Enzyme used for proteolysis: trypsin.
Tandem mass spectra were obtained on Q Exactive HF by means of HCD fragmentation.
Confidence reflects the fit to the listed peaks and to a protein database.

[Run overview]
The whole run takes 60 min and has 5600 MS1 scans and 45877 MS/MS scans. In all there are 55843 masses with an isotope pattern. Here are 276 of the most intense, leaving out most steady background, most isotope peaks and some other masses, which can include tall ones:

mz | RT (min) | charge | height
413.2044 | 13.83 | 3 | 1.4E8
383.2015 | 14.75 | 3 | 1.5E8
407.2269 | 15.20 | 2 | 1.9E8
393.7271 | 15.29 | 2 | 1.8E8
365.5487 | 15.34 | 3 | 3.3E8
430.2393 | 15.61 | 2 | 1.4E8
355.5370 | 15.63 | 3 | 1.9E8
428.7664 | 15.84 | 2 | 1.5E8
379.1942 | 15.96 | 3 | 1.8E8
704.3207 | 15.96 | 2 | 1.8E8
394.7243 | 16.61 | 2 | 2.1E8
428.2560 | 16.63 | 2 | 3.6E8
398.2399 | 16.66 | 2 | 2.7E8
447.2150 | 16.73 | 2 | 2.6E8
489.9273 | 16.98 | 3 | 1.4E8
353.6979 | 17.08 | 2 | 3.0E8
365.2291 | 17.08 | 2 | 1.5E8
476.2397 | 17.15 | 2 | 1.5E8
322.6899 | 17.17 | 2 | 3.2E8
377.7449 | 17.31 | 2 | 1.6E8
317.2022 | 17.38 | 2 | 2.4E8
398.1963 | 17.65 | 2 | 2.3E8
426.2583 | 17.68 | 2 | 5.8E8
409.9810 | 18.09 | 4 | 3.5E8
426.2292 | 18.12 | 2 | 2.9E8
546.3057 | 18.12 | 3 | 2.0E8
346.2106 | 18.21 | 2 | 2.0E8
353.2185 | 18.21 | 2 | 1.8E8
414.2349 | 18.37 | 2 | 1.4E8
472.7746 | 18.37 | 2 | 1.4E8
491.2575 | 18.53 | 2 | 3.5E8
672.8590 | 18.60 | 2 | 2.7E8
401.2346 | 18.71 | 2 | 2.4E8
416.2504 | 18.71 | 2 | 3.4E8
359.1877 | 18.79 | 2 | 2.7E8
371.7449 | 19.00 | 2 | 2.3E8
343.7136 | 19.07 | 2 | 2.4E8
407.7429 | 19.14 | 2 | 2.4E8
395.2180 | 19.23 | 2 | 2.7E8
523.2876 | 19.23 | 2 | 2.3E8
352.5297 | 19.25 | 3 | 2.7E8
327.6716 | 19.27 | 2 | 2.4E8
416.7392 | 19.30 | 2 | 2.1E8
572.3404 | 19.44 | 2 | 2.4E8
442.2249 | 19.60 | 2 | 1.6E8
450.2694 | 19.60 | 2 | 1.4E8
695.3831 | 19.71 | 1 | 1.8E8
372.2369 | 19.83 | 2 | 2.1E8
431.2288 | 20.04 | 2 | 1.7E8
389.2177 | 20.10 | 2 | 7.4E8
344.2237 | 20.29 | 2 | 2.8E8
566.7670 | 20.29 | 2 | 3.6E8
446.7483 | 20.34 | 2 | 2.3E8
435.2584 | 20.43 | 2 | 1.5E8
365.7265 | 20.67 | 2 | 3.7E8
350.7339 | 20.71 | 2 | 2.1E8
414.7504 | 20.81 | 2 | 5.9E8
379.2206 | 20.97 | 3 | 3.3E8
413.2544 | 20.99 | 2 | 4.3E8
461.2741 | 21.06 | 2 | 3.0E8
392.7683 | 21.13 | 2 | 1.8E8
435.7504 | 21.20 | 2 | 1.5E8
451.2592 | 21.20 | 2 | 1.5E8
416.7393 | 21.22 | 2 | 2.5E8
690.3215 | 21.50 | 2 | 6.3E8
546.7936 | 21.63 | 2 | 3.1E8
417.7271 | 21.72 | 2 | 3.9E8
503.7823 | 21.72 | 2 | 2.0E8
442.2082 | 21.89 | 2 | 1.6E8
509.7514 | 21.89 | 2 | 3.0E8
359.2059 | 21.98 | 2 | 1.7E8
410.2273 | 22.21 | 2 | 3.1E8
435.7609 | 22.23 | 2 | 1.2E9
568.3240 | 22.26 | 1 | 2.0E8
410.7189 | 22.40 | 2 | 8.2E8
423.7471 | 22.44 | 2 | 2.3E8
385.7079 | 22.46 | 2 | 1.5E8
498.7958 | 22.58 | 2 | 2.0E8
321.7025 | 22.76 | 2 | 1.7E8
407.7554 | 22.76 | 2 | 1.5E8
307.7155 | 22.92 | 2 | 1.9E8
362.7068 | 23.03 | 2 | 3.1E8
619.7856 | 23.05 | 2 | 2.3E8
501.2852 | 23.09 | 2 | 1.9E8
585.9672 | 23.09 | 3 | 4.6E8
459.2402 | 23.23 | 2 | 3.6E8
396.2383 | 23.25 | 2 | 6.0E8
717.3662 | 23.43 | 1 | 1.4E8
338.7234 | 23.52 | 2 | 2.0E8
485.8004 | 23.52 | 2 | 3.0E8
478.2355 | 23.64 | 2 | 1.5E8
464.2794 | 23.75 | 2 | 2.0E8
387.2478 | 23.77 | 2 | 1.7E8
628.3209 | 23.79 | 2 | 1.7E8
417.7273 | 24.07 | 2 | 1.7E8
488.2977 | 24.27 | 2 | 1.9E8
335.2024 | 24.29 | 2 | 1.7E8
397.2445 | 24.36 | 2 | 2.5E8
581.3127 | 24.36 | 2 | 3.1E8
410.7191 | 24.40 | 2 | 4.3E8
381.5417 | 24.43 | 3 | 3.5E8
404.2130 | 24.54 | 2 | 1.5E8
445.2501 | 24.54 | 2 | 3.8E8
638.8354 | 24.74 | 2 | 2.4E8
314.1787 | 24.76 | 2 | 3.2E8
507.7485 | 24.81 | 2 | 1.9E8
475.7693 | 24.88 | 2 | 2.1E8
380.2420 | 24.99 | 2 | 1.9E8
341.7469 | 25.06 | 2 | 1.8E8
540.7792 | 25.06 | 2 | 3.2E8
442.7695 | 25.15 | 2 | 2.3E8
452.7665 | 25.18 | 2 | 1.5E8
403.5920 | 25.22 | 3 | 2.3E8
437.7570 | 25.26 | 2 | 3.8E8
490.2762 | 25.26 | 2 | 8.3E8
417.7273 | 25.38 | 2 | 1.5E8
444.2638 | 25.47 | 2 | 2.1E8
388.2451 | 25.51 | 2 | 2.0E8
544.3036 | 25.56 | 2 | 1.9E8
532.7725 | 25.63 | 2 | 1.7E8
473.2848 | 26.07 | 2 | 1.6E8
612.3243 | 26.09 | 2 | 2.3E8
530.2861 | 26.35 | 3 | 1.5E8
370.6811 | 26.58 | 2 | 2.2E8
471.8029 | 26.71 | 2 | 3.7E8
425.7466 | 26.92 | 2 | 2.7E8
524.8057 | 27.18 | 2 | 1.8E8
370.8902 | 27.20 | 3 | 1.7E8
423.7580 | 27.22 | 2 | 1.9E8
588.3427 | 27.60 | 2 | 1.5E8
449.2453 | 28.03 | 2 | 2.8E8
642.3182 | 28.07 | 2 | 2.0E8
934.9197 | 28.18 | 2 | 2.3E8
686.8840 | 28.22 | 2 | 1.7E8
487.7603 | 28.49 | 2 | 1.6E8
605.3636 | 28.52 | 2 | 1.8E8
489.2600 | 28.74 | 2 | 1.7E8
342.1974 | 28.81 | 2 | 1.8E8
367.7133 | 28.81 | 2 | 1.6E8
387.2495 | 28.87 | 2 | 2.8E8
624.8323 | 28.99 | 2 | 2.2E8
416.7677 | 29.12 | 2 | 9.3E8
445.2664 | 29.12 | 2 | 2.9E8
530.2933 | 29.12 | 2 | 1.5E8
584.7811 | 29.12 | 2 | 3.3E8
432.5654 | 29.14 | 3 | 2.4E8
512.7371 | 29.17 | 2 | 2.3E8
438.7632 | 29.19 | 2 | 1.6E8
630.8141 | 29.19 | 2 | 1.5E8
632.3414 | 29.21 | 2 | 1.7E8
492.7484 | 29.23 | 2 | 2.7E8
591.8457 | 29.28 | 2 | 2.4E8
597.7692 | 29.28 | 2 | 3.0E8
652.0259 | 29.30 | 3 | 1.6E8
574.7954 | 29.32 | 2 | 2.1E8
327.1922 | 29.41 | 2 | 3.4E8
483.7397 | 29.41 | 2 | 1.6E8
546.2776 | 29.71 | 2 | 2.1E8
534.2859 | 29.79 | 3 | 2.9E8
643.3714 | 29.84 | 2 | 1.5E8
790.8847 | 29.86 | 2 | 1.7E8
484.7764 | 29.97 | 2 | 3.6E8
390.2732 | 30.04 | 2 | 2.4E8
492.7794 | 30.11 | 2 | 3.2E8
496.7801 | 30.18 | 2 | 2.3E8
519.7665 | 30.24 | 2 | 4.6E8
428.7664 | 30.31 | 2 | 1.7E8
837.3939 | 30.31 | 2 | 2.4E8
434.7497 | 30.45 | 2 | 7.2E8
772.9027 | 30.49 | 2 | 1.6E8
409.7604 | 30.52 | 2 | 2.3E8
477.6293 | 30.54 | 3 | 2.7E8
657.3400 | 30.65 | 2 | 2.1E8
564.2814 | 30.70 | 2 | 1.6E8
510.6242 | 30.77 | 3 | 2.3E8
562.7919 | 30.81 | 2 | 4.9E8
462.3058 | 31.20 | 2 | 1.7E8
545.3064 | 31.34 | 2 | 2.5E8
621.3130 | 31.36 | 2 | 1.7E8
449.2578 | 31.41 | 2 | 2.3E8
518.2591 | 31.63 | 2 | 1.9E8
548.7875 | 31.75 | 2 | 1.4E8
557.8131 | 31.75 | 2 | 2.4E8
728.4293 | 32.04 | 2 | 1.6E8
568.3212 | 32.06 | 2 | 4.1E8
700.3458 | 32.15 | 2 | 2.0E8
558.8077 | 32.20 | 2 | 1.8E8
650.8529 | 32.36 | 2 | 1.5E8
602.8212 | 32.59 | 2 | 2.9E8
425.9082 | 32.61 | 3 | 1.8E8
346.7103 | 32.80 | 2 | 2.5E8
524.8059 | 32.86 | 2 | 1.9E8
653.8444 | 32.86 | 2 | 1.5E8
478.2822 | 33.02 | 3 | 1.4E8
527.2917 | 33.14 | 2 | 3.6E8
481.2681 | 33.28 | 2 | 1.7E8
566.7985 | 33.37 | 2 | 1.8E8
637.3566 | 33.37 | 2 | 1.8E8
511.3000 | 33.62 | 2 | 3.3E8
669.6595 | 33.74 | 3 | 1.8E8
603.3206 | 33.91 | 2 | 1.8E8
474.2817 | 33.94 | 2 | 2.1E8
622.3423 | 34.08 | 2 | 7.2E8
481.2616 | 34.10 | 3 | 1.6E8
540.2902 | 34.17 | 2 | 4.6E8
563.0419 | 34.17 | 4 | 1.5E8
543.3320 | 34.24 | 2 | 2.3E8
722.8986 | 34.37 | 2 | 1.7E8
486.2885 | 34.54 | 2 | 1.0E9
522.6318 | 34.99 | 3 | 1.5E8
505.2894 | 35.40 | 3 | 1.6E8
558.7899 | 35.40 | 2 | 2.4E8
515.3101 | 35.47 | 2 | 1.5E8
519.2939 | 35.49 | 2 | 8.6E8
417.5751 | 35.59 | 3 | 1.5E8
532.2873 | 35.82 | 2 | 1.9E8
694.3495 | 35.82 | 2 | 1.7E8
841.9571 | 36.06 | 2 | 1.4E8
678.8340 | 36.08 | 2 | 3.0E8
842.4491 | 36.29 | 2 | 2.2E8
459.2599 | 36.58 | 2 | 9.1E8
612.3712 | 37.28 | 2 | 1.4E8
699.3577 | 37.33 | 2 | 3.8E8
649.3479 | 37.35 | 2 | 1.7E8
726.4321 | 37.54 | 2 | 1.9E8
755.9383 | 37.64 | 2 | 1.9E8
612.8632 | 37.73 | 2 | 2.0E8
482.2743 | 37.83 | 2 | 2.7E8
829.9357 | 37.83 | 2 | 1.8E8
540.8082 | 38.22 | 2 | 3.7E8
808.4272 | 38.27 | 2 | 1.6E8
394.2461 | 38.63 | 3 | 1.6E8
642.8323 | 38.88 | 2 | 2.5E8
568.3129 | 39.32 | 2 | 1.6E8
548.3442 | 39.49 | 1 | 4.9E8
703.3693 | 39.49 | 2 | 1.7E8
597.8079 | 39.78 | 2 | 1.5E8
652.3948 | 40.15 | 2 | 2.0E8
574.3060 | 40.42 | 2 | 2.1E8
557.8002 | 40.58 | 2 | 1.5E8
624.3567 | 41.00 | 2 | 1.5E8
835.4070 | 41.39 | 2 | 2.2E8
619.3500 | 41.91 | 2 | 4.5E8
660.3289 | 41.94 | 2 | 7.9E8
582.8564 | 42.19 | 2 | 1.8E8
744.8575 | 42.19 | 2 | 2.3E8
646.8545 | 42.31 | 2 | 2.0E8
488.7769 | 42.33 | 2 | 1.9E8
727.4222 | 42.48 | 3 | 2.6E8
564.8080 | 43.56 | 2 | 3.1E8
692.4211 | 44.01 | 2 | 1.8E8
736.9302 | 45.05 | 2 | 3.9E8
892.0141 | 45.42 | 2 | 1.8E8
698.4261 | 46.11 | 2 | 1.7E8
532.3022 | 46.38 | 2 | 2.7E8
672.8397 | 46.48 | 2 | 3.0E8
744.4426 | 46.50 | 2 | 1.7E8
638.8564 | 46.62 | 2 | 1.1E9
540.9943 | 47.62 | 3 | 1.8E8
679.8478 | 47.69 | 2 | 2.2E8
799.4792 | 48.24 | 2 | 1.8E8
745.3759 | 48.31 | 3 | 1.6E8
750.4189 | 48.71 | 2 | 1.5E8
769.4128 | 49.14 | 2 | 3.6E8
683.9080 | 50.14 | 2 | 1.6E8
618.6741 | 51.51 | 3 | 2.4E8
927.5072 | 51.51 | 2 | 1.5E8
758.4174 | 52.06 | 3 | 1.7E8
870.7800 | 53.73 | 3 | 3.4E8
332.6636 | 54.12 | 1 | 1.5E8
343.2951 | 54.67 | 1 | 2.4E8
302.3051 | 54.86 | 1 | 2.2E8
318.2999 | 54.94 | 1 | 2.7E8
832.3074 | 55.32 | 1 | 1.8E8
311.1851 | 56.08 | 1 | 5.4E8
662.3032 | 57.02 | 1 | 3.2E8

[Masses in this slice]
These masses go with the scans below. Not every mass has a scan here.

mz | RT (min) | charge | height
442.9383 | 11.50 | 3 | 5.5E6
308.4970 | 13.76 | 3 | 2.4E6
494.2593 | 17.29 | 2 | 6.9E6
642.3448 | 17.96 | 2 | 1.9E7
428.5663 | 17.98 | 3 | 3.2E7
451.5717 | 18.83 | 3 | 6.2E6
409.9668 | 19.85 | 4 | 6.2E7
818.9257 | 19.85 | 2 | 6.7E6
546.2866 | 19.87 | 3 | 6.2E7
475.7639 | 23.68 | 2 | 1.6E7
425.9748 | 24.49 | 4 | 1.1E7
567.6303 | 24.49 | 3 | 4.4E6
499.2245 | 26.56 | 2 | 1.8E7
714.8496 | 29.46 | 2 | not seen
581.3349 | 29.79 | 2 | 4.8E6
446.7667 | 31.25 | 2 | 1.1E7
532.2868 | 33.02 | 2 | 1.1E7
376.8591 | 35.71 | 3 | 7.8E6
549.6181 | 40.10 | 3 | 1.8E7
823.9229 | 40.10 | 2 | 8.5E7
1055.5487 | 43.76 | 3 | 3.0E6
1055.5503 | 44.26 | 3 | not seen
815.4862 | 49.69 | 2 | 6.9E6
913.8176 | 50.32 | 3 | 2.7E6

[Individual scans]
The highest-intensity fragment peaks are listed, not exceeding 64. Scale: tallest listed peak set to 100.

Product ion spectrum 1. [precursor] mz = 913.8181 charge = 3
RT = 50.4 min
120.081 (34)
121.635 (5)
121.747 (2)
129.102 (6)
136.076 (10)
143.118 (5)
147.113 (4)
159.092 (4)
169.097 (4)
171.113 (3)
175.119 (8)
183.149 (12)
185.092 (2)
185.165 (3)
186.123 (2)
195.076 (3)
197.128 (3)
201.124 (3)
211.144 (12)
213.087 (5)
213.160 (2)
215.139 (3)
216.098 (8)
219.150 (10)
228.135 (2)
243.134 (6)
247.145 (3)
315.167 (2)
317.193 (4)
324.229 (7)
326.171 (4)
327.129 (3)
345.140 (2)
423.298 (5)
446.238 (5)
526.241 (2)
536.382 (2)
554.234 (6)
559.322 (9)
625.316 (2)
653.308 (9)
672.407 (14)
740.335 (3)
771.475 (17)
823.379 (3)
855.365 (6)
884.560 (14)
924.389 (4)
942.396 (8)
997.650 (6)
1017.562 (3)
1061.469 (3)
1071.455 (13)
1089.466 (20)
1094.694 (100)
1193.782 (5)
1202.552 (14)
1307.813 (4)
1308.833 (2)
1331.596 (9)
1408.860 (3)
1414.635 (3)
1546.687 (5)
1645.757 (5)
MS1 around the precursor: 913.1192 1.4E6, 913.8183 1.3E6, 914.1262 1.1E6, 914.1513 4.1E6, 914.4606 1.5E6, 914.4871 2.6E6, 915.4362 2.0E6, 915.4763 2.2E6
Peptide candidates:
#1 AVMDHVSDSFLETNVPLLVLIEAAR | almost certain, 99%
Ions assigned: 175.12 [y1 +R], 317.19 [y3 +AA], 446.24 [y4 +E], 559.32 [y5 +I], 672.41 [y6 +L], 771.48 [y7 +V], 884.56 [y8 +L], 997.65 [y9 +L], 1094.69 [y10 +P], 1307.81 [y12 +NV], 1408.86 [y13 +T], 171.11 [b2 +AV], 554.23 [b5 +MDH], 653.31 [b6 +V], 740.34 [b7 +S], 855.37 [b8 +D], 942.40 [b9 +S], 1089.47 [b10 +F], 1202.55 [b11 +L], 1331.60 [b12 +E], 1546.69 [b14 +TN], 1645.76 [b15 +V], 823.38 [b15++], 924.39 [b9-H2O], 1071.46 [b10-H2O], 1414.64 [b13-H2O], 143.12 [a2], 526.24 [a5], 625.32 [a6], 1061.47 [a10], 183.15 [internal-PL-CO], 185.17 [internal-LV-CO], 197.13 [internal-VP], 211.14 [internal-PL], 213.16 [internal-LV], 215.14 [internal-LE-CO], 216.10 [internal-TN], 243.13 [internal-LE], 315.17 [internal-TNV], 324.23 [internal-PLL], 327.13 [internal-ETN-H2O], 345.14 [internal-ETN], 423.30 [internal-VPLL], 536.38 [internal-PLLVL], 120.08 [imm. F]

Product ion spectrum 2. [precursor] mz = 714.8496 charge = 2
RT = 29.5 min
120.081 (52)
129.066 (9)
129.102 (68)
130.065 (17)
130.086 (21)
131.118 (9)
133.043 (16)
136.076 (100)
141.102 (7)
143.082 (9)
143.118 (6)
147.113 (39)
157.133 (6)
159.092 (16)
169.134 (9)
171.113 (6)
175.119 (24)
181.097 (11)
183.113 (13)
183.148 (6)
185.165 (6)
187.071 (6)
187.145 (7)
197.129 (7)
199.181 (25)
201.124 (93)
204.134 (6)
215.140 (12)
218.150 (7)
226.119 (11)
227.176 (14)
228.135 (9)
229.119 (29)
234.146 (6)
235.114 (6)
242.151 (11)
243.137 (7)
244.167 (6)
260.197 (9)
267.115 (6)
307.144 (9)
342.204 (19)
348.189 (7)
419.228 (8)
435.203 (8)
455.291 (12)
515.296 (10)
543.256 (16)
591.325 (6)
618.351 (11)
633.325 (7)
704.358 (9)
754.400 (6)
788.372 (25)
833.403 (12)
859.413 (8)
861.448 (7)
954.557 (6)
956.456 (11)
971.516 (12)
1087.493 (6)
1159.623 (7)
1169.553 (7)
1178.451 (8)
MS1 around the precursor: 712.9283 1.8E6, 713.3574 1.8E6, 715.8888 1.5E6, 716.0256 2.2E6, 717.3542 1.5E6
Peptide candidates:
#1 EVLMSDYTLTEK | almost certain, 99%
Ions assigned: 147.11 [y1 +K], 754.40 [y6], 956.46 [y8 +SD], 1087.49 [y9 +M], 229.12 [b2 +EV], 342.20 [b3 +L], 129.10 [y1-H2O], 130.09 [y1-NH3], 201.12 [a2], 136.08 [imm. Y]

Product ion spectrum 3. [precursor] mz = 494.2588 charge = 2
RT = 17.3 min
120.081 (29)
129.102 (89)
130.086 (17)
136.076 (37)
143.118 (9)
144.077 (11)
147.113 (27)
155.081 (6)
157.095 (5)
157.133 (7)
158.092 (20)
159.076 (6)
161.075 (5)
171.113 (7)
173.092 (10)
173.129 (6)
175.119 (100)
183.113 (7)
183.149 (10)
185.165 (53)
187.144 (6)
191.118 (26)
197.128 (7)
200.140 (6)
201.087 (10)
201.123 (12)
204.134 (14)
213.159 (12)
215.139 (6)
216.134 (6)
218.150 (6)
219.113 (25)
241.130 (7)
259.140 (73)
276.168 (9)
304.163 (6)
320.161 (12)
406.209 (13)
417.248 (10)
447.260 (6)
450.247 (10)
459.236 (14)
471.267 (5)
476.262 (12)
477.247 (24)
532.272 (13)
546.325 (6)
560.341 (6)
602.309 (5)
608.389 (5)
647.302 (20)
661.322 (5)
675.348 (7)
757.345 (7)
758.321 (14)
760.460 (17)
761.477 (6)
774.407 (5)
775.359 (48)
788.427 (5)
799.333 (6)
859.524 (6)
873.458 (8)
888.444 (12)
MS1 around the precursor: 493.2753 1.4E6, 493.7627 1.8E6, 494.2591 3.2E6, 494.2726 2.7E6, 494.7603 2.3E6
Peptide candidates:
#1 VLQDDIER | almost certain, 99%
Ions assigned: 175.12 [y1 +R], 304.16 [y2 +E], 417.25 [y3 +I], 532.27 [y4 +D], 647.30 [y5 +D], 775.36 [y6 +Q], 888.44 [y7 +L], 213.16 [b2 +VL], 158.09 [y1-NH3], 757.35 [y6-H2O], 185.17 [a2]

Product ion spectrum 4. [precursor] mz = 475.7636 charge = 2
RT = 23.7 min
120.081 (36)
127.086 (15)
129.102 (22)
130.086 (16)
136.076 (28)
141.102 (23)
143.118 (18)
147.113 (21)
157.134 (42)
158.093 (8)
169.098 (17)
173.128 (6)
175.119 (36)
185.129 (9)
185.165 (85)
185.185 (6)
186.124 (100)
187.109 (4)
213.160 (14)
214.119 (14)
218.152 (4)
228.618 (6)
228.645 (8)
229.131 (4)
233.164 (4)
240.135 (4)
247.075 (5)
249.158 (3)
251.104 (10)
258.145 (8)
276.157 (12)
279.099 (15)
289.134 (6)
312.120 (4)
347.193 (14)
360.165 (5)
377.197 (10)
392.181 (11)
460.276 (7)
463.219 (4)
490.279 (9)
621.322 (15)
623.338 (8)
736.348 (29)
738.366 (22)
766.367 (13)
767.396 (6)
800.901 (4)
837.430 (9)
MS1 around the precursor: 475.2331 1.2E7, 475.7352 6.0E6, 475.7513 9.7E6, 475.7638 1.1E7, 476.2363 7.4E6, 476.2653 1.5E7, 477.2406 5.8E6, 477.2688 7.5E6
Peptide candidates:
#1 IVDYLAEK | almost certain, 99%
Ions assigned: 147.11 [y1 +K], 276.16 [y2 +E], 347.19 [y3 +A], 460.28 [y4 +L], 623.34 [y5 +Y], 738.37 [y6 +D], 837.43 [y7 +V], 213.16 [b2 +IV], 129.10 [y1-H2O], 130.09 [y1-NH3], 258.15 [y2-H2O], 185.17 [a2], 392.18 [internal-DYL], 463.22 [internal-DYLA], 136.08 [imm. Y]
Further peaks fit a co-eluting peptide: NVDMIMAR, charge 2, m/z 475.23; its peaks: 175.12 [y1], 214.12 [b2], 377.20 [y3], 490.28 [y4], 621.32 [y5], 736.35 [y6]

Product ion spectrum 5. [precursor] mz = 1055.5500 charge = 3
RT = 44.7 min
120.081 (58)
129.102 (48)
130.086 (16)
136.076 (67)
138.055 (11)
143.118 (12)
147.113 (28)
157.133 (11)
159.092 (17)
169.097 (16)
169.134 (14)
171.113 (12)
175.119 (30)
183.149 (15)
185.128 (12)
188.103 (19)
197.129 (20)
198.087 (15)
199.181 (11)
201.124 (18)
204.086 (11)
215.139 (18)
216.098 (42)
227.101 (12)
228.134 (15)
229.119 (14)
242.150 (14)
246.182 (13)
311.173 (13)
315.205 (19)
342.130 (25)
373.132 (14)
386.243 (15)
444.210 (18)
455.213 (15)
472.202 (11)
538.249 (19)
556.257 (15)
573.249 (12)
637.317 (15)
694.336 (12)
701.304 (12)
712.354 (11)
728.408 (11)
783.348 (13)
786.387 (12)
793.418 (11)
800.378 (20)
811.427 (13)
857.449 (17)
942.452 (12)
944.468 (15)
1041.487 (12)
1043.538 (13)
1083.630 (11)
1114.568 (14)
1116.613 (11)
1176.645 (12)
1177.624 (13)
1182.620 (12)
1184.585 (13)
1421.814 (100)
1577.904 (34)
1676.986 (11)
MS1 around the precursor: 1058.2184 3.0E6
Peptide candidates:
#1 IAANETGLEGLDPVLNGTTAIAVSADDAVAPAK | highly likely, 90%
Ions assigned: 147.11 [y1 +K], 315.21 [y3 +PA], 386.24 [y4 +A], 786.39 [y8], 857.45 [y9 +A], 944.47 [y10 +S], 1043.54 [y11 +V], 1114.57 [y12 +A], 185.13 [b2 +IA], 1184.59 [b12], 129.10 [y1-H2O], 130.09 [y1-NH3], 201.12 [y2-NH3], 157.13 [a2]

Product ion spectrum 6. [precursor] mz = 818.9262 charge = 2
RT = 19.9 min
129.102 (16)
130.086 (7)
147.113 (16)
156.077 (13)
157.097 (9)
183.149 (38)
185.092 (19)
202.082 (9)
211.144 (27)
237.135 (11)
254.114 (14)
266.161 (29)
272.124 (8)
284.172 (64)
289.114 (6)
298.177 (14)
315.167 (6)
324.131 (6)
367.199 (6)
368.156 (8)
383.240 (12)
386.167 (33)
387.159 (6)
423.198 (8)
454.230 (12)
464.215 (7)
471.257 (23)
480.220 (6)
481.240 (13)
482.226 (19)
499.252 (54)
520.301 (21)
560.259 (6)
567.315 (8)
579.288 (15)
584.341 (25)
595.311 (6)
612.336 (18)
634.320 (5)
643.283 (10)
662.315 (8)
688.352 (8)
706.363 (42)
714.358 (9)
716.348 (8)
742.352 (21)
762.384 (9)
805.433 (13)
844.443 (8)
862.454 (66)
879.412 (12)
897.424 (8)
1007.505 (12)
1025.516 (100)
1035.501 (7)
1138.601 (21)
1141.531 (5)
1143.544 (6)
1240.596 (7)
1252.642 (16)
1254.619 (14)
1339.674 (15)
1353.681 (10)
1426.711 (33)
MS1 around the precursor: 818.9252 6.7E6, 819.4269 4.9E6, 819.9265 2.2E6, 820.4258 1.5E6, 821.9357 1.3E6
Peptide candidates:
#1 LPSSNIYGVGEHVHK | almost certain, 99%
Ions assigned: 147.11 [y1 +K], 284.17 [y2 +H], 383.24 [y3 +V], 520.30 [y4 +H], 706.36 [y6 +GE], 805.43 [y7 +V], 862.45 [y8 +G], 1025.52 [y9 +Y], 1138.60 [y10 +I], 1252.64 [y11 +N], 1339.67 [y12 +S], 1426.71 [y13 +S], 762.38 [y14++ +P], 211.14 [b2 +LP], 298.18 [b3 +S], 499.25 [b5 +SN], 612.34 [b6 +I], 1254.62 [b12], 1353.68 [b13 +V], 129.10 [y1-H2O], 130.09 [y1-NH3], 266.16 [y2-H2O], 688.35 [y6-H2O], 844.44 [y8-H2O], 1007.51 [y9-H2O], 367.20 [b4-H2O], 481.24 [b5-H2O], 482.23 [b5-NH3], 595.31 [b6-NH3], 183.15 [a2], 471.26 [a5], 584.34 [a6], 157.10 [internal-GV], 185.09 [internal-PS], 202.08 [internal-SN], 237.14 [internal-HV], 254.11 [internal-PSS-H2O], 272.12 [internal-PSS], 289.11 [internal-SSN], 315.17 [internal-SNI], 324.13 [internal-GEH], 386.17 [internal-PSSN], 423.20 [internal-VGEH], 662.32 [internal-PSSNIY]

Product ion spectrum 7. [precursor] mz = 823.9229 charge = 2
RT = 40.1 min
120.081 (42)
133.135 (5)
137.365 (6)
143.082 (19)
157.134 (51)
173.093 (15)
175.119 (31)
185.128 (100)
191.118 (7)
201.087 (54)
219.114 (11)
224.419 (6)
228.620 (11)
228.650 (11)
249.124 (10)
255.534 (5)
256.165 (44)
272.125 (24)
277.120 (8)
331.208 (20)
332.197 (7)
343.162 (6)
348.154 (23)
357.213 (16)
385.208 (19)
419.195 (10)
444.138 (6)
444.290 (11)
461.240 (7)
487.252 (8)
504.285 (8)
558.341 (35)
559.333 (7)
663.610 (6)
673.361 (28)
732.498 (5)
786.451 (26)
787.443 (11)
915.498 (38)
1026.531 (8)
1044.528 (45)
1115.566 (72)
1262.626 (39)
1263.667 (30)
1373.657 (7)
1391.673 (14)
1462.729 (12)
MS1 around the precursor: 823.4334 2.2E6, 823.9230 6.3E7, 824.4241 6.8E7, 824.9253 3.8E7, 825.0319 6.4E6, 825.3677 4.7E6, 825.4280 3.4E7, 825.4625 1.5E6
Peptide candidates:
#1 LAAEFAEELDNLGVR | almost certain, 99%
Ions assigned: 175.12 [y1 +R], 331.21 [y3 +GV], 444.29 [y4 +L], 558.34 [y5 +N], 673.36 [y6 +D], 786.45 [y7 +L], 915.50 [y8 +E], 1044.53 [y9 +E], 1115.57 [y10 +A], 1262.63 [y11 +F], 1391.67 [y12 +E], 1462.73 [y13 +A], 185.13 [b2 +LA], 256.17 [b3 +A], 385.21 [b4 +E], 1373.66 [b13], 1026.53 [y9-H2O], 157.13 [a2], 357.21 [a4], 143.08 [internal-AA], 173.09 [internal-AE-CO], 191.12 [internal-FA-CO], 201.09 [internal-AE], 219.11 [internal-FA], 272.13 [internal-AAE], 343.16 [internal-LDN], 348.15 [internal-AEF], 419.20 [internal-AAEF], 120.08 [imm. F]

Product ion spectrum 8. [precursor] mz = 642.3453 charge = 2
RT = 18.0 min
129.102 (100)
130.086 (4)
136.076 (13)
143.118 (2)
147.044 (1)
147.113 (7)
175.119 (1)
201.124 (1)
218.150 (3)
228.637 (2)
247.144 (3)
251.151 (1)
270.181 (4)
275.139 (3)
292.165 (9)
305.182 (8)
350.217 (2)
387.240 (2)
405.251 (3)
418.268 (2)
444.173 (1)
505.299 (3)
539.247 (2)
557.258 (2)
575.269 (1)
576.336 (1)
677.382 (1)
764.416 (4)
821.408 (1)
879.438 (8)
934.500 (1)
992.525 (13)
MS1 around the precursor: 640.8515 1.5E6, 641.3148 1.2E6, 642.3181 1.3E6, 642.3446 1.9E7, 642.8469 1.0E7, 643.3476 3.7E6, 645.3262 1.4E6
Peptide candidates:
#1 YKLDSTASISAK | almost certain, 99%
Ions assigned: 147.11 [y1 +K], 218.15 [y2 +A], 305.18 [y3 +S], 418.27 [y4 +I], 505.30 [y5 +S], 576.34 [y6 +A], 677.38 [y7 +T], 764.42 [y8 +S], 879.44 [y9 +D], 992.53 [y10 +L], 292.17 [b2 +YK], 405.25 [b3 +L], 129.10 [y1-H2O], 130.09 [y1-NH3], 201.12 [y2-NH3], 275.14 [b2-NH3], 387.24 [b3-H2O], 136.08 [imm. Y]

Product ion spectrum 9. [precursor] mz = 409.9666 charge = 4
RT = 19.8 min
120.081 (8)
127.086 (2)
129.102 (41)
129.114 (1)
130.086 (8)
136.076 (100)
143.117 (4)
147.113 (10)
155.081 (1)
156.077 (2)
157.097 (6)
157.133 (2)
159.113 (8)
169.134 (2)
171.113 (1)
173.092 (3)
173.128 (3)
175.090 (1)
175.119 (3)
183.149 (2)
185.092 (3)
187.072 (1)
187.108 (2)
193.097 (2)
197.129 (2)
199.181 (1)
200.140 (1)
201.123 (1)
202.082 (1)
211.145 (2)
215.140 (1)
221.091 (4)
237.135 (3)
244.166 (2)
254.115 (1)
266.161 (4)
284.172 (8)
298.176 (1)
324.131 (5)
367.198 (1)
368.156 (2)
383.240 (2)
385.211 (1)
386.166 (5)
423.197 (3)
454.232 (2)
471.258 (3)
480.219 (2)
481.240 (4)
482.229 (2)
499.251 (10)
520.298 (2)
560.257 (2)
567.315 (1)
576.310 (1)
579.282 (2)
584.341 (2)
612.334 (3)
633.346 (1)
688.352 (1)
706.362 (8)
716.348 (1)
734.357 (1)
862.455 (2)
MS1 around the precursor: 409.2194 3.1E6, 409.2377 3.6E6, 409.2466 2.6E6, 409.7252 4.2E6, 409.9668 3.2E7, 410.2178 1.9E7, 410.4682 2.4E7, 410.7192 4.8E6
The same neutral mass as scan 6, in a different charge state and at about the same time. Recurring here: scan 6's b5, b6, y1, y2, y3, y4, y6 and y8.
Peptide candidates:
#1 LPSSNIYGVGEHVHK | almost certain, 99%
Ions assigned: 147.11 [y1 +K], 284.17 [y2 +H], 383.24 [y3 +V], 520.30 [y4 +H], 706.36 [y6 +GE], 862.46 [y8 +GV], 211.15 [b2 +LP], 298.18 [b3 +S], 385.21 [b4 +S], 499.25 [b5 +N], 612.33 [b6 +I], 129.10 [y1-H2O], 130.09 [y1-NH3], 266.16 [y2-H2O], 688.35 [y6-H2O], 367.20 [b4-H2O], 481.24 [b5-H2O], 482.23 [b5-NH3], 183.15 [a2], 471.26 [a5], 584.34 [a6], 157.10 [internal-GV], 185.09 [internal-PS], 187.07 [internal-GE], 193.10 [internal-YG-CO], 202.08 [internal-SN], 221.09 [internal-YG], 237.14 [internal-HV], 324.13 [internal-GEH], 386.17 [internal-PSSN], 423.20 [internal-VGEH], 136.08 [imm. Y]

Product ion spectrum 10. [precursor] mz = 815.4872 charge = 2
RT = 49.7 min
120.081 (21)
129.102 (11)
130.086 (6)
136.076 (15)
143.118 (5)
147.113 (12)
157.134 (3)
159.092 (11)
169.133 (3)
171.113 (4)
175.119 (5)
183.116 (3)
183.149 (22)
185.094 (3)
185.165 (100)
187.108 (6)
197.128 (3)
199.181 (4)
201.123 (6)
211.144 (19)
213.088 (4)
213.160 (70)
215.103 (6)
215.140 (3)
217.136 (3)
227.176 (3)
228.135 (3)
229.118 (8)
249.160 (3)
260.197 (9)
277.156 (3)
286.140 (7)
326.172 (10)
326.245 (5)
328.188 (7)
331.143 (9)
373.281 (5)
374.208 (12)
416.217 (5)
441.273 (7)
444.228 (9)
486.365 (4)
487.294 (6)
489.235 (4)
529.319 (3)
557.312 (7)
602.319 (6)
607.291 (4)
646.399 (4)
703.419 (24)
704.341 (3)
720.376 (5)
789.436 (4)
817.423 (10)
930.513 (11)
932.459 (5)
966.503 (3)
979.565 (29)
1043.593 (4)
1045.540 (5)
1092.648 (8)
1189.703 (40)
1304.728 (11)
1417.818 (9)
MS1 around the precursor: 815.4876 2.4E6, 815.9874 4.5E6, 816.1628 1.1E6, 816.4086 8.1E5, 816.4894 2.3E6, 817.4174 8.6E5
Peptide candidates:
#1 LVLDPLYLGC[+57.0215]LIIK | almost certain, 99%
Ions assigned: 147.11 [y1 +K], 260.20 [y2 +I], 373.28 [y3 +I], 486.37 [y4 +L], 646.40 [y5 +C[+57.0215]], 703.42 [y6 +G], 979.57 [y8 +YL], 1092.65 [y9 +L], 1189.70 [y10 +P], 1304.73 [y11 +D], 1417.82 [y12 +L], 213.16 [b2 +LV], 326.25 [b3 +L], 441.27 [b4 +D], 129.10 [y1-H2O], 130.09 [y1-NH3], 185.17 [a2], 143.12 [internal-LG-CO], 171.11 [internal-LG], 183.15 [internal-PL-CO], 185.09 [internal-DP-CO], 199.18 [internal-LI-CO], 201.12 [internal-LD-CO], 211.14 [internal-PL], 213.09 [internal-DP], 227.18 [internal-LI], 229.12 [internal-LD], 249.16 [internal-LY-CO], 277.16 [internal-LY], 326.17 [internal-LDP], 328.19 [internal-VLD], 331.14 [internal-LGC[+57.0215]], 374.21 [internal-PLY], 444.23 [internal-LGC[+57.0215]L], 487.29 [internal-PLYL], 489.24 [internal-DPLY], 704.34 [internal-PLYLGC[+57.0215]], 136.08 [imm. Y]

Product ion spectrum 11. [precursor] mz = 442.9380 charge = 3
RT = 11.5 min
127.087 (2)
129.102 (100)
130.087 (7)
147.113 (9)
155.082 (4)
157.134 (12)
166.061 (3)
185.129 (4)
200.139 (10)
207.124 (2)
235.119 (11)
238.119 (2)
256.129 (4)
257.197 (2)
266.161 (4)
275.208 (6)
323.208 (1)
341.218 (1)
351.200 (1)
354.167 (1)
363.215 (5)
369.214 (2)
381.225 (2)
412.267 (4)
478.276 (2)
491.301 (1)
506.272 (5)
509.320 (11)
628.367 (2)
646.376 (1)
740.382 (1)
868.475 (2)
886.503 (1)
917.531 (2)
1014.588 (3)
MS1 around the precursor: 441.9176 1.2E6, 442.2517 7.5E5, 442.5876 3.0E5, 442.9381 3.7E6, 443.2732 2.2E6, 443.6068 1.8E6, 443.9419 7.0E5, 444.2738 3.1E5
Peptide candidates:
#1 LAKPGTIHPHKK | almost certain, 99%
Ions assigned: 147.11 [y1 +K], 275.21 [y2 +K], 412.27 [y3 +H], 509.32 [y4 +P], 646.38 [y5 +H], 917.53 [y8 +GTI], 1014.59 [y9 +P], 185.13 [b2 +LA], 341.22 [b7++], 129.10 [y1-H2O], 130.09 [y1-NH3], 257.20 [y2-H2O], 157.13 [a2], 238.12 [internal-PGT-H2O], 256.13 [internal-PGT], 363.22 [internal-PHK], 369.21 [internal-PGTI], 506.27 [internal-PGTIH]

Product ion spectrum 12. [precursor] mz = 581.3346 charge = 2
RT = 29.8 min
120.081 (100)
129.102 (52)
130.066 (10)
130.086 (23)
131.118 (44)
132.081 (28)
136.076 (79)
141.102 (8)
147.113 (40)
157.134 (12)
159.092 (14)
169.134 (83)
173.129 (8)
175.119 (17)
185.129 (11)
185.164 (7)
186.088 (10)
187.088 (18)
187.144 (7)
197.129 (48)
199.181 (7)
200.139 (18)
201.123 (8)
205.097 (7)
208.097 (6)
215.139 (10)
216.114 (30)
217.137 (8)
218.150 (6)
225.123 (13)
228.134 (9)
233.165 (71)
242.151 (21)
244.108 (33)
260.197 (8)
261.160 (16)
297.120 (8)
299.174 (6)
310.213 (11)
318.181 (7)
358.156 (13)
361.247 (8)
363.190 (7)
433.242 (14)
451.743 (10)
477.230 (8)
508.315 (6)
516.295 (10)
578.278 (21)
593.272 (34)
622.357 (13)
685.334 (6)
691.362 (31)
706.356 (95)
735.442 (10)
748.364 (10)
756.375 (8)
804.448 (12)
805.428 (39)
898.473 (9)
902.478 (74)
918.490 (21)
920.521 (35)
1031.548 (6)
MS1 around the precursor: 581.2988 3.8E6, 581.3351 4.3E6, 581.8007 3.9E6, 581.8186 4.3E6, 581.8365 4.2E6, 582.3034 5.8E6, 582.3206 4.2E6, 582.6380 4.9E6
Peptide candidates:
#1 LQGQINFTLK | almost certain, 99%
Ions assigned: 147.11 [y1 +K], 260.20 [y2 +L], 361.25 [y3 +T], 508.32 [y4 +F], 622.36 [y5 +N], 735.44 [y6 +I], 920.52 [y8 +GQ], 242.15 [b2 +LQ], 299.17 [b3 +G], 902.48 [b8], 129.10 [y1-H2O], 130.09 [y1-NH3], 1031.55 [y9-NH3], 225.12 [b2-NH3], 120.08 [imm. F]
Further peaks fit a co-eluting peptide: IFPVLC[+57.0215]GSAAK, charge 2, m/z 581.82; its peaks: 218.15 [y2], 261.16 [b2], 433.24 [y5], 593.27 [y6], 706.36 [y7], 805.43 [y8]

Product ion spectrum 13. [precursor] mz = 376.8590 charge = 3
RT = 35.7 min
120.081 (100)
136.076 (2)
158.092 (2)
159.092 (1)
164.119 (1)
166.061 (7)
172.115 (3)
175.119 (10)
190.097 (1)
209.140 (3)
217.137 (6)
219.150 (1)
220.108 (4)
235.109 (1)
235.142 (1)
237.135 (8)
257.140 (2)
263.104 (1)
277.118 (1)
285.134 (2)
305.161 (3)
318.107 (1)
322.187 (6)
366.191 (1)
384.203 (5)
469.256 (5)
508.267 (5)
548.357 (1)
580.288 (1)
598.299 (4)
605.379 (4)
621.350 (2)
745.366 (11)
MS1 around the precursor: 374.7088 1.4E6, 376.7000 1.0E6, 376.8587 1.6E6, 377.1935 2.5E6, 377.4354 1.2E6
Peptide candidates:
#1 FVHFEFFR | almost certain, 99%
Ions assigned: 175.12 [y1 +R], 322.19 [y2 +F], 469.26 [y3 +F], 598.30 [y4 +E], 745.37 [y5 +F], 384.20 [b3 +FVH], 158.09 [y1-NH3], 305.16 [y2-NH3], 580.29 [y4-H2O], 366.19 [b3-H2O], 219.15 [a2], 209.14 [internal-VH-CO], 237.14 [internal-VH], 257.14 [internal-HF-CO], 277.12 [internal-FE], 285.13 [internal-HF], 120.08 [imm. F]

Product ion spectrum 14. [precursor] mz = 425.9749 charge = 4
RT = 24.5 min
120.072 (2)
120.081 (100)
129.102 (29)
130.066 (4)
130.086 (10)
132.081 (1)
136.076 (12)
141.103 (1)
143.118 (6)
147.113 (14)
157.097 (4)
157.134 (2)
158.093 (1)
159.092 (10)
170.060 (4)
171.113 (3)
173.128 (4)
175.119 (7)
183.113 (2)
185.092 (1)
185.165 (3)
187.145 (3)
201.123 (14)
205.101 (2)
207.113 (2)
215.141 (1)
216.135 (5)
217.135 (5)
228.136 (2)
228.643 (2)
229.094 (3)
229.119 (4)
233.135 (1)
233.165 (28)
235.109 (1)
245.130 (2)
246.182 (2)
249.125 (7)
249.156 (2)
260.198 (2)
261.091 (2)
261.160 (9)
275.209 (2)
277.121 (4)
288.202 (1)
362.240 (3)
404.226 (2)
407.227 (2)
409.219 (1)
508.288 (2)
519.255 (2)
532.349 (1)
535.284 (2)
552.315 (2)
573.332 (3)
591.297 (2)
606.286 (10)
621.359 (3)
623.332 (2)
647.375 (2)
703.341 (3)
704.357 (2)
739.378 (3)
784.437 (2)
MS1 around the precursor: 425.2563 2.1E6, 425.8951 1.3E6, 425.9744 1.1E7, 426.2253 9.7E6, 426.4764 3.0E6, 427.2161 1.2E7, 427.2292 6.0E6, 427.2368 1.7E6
Peptide candidates:
#1 IFINNEWHDAVSKK | almost certain, 99%
Ions assigned: 147.11 [y1 +K], 275.21 [y2 +K], 362.24 [y3 +S], 532.35 [y5 +AV], 647.38 [y6 +D], 784.44 [y7 +H], 261.16 [b2 +IF], 129.10 [y1-H2O], 130.09 [y1-NH3], 519.26 [b8-NH3++], 233.17 [a2], 143.12 [internal-AV-CO], 171.11 [internal-AV], 216.14 [internal-SK], 228.14 [internal-IN], 229.09 [internal-NN], 120.08 [imm. F], 159.09 [imm. W]

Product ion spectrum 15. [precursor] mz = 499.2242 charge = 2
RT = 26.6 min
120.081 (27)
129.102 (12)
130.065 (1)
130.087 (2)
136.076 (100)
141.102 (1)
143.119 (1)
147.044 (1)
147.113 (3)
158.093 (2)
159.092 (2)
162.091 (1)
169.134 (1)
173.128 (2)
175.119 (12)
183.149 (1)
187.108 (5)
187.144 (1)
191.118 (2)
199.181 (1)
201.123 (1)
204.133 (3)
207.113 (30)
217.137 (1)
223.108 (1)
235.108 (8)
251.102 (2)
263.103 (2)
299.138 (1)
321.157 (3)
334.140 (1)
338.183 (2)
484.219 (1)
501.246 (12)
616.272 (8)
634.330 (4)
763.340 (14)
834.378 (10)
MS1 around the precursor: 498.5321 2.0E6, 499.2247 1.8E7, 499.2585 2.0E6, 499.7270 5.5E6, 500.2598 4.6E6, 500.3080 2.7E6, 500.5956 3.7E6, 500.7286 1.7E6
Peptide candidates:
#1 YAFDYYR | almost certain, 99%
Ions assigned: 175.12 [y1 +R], 338.18 [y2 +Y], 501.25 [y3 +Y], 616.27 [y4 +D], 763.34 [y5 +F], 834.38 [y6 +A], 235.11 [b2 +YA], 158.09 [y1-NH3], 321.16 [y2-NH3], 484.22 [y3-NH3], 207.11 [a2], 263.10 [internal-FD], 334.14 [internal-AFD], 120.08 [imm. F], 136.08 [imm. Y]

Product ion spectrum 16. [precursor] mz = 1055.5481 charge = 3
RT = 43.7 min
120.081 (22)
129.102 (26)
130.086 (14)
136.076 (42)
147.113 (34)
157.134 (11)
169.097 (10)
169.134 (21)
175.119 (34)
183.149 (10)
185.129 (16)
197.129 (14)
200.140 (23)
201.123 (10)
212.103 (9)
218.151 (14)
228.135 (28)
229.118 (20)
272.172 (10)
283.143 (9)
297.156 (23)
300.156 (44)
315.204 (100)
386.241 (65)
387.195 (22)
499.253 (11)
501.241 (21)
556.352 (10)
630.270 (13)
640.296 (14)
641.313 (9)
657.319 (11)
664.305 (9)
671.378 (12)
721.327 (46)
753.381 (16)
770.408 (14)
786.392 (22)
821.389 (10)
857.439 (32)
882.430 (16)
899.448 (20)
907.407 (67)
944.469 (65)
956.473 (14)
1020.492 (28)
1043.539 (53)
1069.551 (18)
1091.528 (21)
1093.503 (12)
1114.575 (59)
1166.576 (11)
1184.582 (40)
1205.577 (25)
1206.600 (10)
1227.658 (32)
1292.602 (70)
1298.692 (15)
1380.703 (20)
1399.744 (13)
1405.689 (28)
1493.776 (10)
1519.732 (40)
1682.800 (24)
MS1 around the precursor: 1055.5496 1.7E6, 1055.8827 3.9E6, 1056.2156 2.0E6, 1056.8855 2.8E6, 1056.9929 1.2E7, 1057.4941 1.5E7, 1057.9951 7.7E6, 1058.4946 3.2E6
Same precursor as scan 5. The peaks in common include scan 5's y1, y3, y4, y8, y9, y10, y11 and y12.
Peptide candidates:
#1 IAANETGLEGLDPVLNGTTAIAVSADDAVAPAK | almost certain, 99%
Ions assigned: 147.11 [y1 +K], 218.15 [y2 +A], 315.20 [y3 +P], 386.24 [y4 +A], 556.35 [y6 +AV], 671.38 [y7 +D], 786.39 [y8 +D], 857.44 [y9 +A], 944.47 [y10 +S], 1043.54 [y11 +V], 1114.58 [y12 +A], 1227.66 [y13 +I], 1298.69 [y14 +A], 1399.74 [y15 +T], 185.13 [b2 +IA], 499.25 [b5 +ANE], 657.32 [b7 +TG], 770.41 [b8 +L], 899.45 [b9 +E], 956.47 [b10 +G], 1069.55 [b11 +L], 1184.58 [b12 +D], 1380.70 [b14 +PV], 1493.78 [b15 +L], 129.10 [y1-H2O], 130.09 [y1-NH3], 200.14 [y2-H2O], 201.12 [y2-NH3], 640.30 [b7-NH3], 753.38 [b8-NH3], 882.43 [b9-NH3], 1166.58 [b12-H2O], 157.13 [a2], 169.10 [internal-AP], 169.13 [internal-PV-CO], 197.13 [internal-PV], 228.14 [internal-LN], 229.12 [internal-LD], 300.16 [internal-GLE]

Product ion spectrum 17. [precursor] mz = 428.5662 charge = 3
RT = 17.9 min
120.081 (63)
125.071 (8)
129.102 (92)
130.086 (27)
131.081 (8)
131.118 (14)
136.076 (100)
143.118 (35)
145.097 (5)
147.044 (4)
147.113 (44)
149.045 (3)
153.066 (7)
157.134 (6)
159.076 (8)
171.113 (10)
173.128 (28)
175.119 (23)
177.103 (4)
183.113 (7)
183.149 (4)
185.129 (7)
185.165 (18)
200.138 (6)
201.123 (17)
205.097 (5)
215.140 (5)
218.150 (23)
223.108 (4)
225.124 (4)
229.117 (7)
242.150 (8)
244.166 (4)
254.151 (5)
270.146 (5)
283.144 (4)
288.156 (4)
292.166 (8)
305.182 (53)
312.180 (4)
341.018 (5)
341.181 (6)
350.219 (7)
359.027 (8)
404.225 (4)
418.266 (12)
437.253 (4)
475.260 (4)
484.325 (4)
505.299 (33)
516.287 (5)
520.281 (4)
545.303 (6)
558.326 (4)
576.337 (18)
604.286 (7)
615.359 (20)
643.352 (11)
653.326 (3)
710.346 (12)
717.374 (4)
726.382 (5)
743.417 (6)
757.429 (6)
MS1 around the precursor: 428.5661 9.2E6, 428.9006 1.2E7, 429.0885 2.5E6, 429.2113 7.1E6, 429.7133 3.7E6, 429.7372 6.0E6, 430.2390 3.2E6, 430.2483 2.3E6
Same neutral mass as scan 8, at another charge and at about the same time. Shared peaks include scan 8's b2, y1, y2, y3, y4, y5 and y6.
Peptide candidates:
#1 YKLDSTASISAK | almost certain, 99%
Ions assigned: 147.11 [y1 +K], 218.15 [y2 +A], 305.18 [y3 +S], 418.27 [y4 +I], 505.30 [y5 +S], 576.34 [y6 +A], 292.17 [b2 +YK], 520.28 [b4 +LD], 129.10 [y1-H2O], 130.09 [y1-NH3], 200.14 [y2-H2O], 201.12 [y2-NH3], 288.16 [y3-NH3], 558.33 [y6-H2O], 136.08 [imm. Y]

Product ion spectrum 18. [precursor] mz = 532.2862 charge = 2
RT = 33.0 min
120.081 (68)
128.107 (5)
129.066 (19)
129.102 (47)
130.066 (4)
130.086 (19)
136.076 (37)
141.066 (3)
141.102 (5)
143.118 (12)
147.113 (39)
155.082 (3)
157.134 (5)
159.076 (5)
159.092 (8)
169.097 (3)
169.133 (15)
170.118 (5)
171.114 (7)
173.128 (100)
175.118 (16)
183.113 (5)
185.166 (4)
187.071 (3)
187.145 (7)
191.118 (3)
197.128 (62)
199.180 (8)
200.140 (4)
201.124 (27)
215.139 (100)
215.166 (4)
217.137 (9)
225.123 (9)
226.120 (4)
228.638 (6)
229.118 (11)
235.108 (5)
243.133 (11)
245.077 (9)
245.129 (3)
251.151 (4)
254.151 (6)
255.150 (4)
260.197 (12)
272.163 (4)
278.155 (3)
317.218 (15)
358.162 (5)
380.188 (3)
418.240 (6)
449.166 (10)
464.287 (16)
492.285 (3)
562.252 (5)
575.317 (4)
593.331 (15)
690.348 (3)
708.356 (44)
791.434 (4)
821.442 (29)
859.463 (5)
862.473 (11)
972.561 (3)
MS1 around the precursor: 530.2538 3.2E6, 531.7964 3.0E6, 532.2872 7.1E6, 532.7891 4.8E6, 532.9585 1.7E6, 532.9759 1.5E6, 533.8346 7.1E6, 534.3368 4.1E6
Peptide candidates:
#1 EIIDEFGLK | almost certain, 99%
Ions assigned: 147.11 [y1 +K], 260.20 [y2 +L], 317.22 [y3 +G], 464.29 [y4 +F], 593.33 [y5 +E], 708.36 [y6 +D], 821.44 [y7 +I], 243.13 [b2 +EI], 129.10 [y1-H2O], 130.09 [y1-NH3], 575.32 [y5-H2O], 690.35 [y6-H2O], 225.12 [b2-H2O], 215.14 [a2], 143.12 [internal-GL-CO], 171.11 [internal-GL], 201.12 [internal-ID-CO], 229.12 [internal-ID], 245.08 [internal-DE], 358.16 [internal-IDE], 449.17 [internal-DEFG], 120.08 [imm. F]

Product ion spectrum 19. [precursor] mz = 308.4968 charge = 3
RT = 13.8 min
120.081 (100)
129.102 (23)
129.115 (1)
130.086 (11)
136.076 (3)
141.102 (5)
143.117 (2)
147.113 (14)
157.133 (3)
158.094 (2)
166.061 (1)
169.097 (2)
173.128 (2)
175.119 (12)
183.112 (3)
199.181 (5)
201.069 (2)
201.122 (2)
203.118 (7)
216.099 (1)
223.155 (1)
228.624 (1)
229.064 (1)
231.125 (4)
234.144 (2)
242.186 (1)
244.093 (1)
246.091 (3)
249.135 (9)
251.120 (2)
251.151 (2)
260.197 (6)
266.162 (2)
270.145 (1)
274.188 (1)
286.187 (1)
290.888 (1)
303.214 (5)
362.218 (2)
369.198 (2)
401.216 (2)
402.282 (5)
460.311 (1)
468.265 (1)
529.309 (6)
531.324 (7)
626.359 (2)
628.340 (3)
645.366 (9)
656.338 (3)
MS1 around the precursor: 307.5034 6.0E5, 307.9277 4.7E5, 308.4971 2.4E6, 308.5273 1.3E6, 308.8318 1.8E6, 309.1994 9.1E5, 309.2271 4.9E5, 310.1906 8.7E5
Peptide candidates:
#1 FMNEVKR | highly likely, 95%
Ions assigned: 175.12 [y1 +R], 303.21 [y2 +K], 402.28 [y3 +V], 531.32 [y4 +E], 645.37 [y5 +N], 158.09 [y1-NH3], 286.19 [y2-NH3], 628.34 [y5-NH3], 251.12 [a2], 216.10 [internal-NE-CO], 244.09 [internal-NE], 246.09 [internal-MN], 120.08 [imm. F], 129.12 [imm. R]

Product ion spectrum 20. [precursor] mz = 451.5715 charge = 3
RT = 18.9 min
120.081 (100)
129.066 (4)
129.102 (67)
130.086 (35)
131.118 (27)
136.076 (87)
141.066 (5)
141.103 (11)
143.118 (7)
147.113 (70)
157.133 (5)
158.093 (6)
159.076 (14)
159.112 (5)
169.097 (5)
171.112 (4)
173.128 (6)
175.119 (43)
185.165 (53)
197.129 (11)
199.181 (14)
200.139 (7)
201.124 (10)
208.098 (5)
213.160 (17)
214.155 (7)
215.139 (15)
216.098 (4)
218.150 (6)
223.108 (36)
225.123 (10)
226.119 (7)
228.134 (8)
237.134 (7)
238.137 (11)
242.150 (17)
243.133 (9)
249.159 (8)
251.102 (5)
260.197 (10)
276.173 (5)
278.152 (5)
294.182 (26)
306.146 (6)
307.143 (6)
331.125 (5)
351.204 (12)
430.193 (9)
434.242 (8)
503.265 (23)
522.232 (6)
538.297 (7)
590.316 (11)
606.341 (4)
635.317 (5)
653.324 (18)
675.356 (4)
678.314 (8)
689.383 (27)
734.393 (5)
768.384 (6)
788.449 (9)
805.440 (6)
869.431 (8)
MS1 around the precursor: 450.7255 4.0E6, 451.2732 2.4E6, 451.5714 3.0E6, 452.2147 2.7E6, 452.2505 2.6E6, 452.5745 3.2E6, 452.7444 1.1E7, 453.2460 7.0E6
Peptide candidates:
#1 LQLETGAHPGAMK | highly likely, 95%
Ions assigned: 147.11 [y1 +K], 278.15 [y2 +M], 503.27 [y5 +PGA], 768.38 [y8 +GAH], 869.43 [y9 +T], 242.15 [b2 +LQ], 129.10 [y1-H2O], 130.09 [y1-NH3], 225.12 [b2-NH3], 214.16 [a2]

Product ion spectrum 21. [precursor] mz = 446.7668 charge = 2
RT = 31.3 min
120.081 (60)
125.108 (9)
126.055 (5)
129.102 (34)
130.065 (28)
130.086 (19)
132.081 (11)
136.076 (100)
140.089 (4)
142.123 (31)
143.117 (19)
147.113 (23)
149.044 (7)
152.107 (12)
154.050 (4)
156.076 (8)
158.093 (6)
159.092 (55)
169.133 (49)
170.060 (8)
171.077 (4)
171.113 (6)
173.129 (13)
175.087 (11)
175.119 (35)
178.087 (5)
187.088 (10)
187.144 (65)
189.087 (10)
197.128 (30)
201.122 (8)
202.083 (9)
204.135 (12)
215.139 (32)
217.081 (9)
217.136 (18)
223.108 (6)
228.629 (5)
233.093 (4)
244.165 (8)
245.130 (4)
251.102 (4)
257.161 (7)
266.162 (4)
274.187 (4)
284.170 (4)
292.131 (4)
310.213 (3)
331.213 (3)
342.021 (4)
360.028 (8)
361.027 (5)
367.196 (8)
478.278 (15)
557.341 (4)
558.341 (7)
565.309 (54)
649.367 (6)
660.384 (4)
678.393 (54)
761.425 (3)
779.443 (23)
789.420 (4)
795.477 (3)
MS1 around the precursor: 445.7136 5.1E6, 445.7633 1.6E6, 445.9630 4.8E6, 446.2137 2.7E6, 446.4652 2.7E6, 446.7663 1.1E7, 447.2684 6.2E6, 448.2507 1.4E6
Peptide candidates:
#1 LTISGFVR | almost certain, 99%
Ions assigned: 175.12 [y1 +R], 274.19 [y2 +V], 478.28 [y4 +GF], 565.31 [y5 +S], 678.39 [y6 +I], 779.44 [y7 +T], 215.14 [b2 +LT], 158.09 [y1-NH3], 257.16 [y2-NH3], 660.38 [y6-H2O], 761.43 [y7-H2O], 197.13 [b2-H2O], 310.21 [b3-H2O], 187.14 [a2], 292.13 [internal-SGF], 120.08 [imm. F]

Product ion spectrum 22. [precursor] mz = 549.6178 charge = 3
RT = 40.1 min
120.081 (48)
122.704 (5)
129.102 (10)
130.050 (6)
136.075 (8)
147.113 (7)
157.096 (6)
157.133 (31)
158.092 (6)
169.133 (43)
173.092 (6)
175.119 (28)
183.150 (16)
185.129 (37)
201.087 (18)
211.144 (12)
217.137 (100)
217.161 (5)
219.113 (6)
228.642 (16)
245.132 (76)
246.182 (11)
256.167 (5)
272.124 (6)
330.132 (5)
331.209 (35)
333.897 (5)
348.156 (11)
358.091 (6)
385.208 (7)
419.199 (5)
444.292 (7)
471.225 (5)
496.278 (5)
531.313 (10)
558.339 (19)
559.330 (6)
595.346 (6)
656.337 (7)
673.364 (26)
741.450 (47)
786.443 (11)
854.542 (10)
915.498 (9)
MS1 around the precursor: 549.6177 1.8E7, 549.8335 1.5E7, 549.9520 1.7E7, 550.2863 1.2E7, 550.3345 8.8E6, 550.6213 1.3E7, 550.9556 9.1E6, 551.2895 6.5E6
The same neutral mass as scan 7, at another charge and at about the same time. Shared peaks include that scan's b4, y1, y3, y4, y5, y6, y7 and y8.
Peptide candidates:
#1 LAAEFAEELDNLGVR | almost certain, 99%
Ions assigned: 175.12 [y1 +R], 331.21 [y3 +GV], 444.29 [y4 +L], 558.34 [y5 +N], 673.36 [y6 +D], 786.44 [y7 +L], 915.50 [y8 +E], 185.13 [b2 +LA], 256.17 [b3 +A], 385.21 [b4 +E], 158.09 [y1-NH3], 656.34 [y6-NH3], 157.13 [a2], 272.12 [internal-AAE], 330.13 [internal-AEE], 348.16 [internal-AEF], 120.08 [imm. F]

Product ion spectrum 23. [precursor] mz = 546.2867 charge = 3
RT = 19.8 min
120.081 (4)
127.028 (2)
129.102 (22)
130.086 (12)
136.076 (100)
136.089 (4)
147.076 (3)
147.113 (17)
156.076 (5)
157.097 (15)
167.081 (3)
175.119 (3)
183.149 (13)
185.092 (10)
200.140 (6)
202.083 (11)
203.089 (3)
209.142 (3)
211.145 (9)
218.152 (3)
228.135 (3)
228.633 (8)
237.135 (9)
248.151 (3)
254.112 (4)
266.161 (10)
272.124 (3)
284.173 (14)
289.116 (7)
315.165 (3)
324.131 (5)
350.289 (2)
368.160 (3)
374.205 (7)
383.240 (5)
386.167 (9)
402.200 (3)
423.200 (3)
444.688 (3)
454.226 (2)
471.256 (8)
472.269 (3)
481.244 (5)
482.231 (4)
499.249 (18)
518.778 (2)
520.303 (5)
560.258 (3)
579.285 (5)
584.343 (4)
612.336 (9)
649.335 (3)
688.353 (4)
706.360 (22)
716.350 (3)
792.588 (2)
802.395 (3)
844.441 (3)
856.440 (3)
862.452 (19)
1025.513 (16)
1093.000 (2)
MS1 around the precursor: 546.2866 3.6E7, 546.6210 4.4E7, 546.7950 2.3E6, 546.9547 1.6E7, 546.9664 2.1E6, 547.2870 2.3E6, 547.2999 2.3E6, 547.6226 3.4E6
The same neutral mass as scan 6, at another charge and at about the same time. The peaks in common include scan 6's b6, y1, y2, y3, y4, y6, y8 and y9.
Peptide candidates:
#1 LPSSNIYGVGEHVHK | almost certain, 99%
Ions assigned: 147.11 [y1 +K], 284.17 [y2 +H], 383.24 [y3 +V], 520.30 [y4 +H], 649.34 [y5 +E], 706.36 [y6 +G], 862.45 [y8 +GV], 1025.51 [y9 +Y], 211.15 [b2 +LP], 499.25 [b5 +SSN], 612.34 [b6 +I], 129.10 [y1-H2O], 130.09 [y1-NH3], 266.16 [y2-H2O], 688.35 [y6-H2O], 844.44 [y8-H2O], 481.24 [b5-H2O], 482.23 [b5-NH3], 183.15 [a2], 471.26 [a5], 584.34 [a6], 157.10 [internal-GV], 167.08 [internal-PS-H2O], 185.09 [internal-PS], 200.14 [internal-NI-CO], 202.08 [internal-SN], 228.14 [internal-NI], 237.14 [internal-HV], 254.11 [internal-PSS-H2O], 272.12 [internal-PSS], 289.12 [internal-SSN], 315.17 [internal-SNI], 324.13 [internal-GEH], 386.17 [internal-PSSN], 402.20 [internal-SSNI], 423.20 [internal-VGEH], 136.08 [imm. Y]

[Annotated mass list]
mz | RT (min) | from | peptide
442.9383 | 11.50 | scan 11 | LAKPGTIHPHKK
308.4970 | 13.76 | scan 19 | FMNEVKR
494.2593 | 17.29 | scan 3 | VLQDDIER
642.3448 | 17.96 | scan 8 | YKLDSTASISAK
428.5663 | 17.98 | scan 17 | YKLDSTASISAK
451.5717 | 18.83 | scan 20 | LQLETGAHPGAMK
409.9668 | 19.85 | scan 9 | LPSSNIYGVGEHVHK
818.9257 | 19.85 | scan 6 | LPSSNIYGVGEHVHK
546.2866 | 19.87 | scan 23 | LPSSNIYGVGEHVHK
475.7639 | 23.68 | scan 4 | IVDYLAEK
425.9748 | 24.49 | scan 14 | IFINNEWHDAVSKK
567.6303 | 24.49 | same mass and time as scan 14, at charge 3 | IFINNEWHDAVSKK
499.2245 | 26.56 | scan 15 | YAFDYYR
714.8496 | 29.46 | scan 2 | EVLMSDYTLTEK
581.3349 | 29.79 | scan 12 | LQGQINFTLK
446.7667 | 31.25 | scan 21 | LTISGFVR
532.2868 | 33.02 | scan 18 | EIIDEFGLK
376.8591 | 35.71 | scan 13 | FVHFEFFR
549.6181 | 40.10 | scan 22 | LAAEFAEELDNLGVR
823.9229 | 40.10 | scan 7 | LAAEFAEELDNLGVR
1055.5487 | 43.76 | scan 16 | IAANETGLEGLDPVLNGTTAIAVSADDAVAPAK
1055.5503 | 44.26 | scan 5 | IAANETGLEGLDPVLNGTTAIAVSADDAVAPAK
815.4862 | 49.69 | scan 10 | LVLDPLYLGC[+57.0215]LIIK
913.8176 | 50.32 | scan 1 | AVMDHVSDSFLETNVPLLVLIEAAR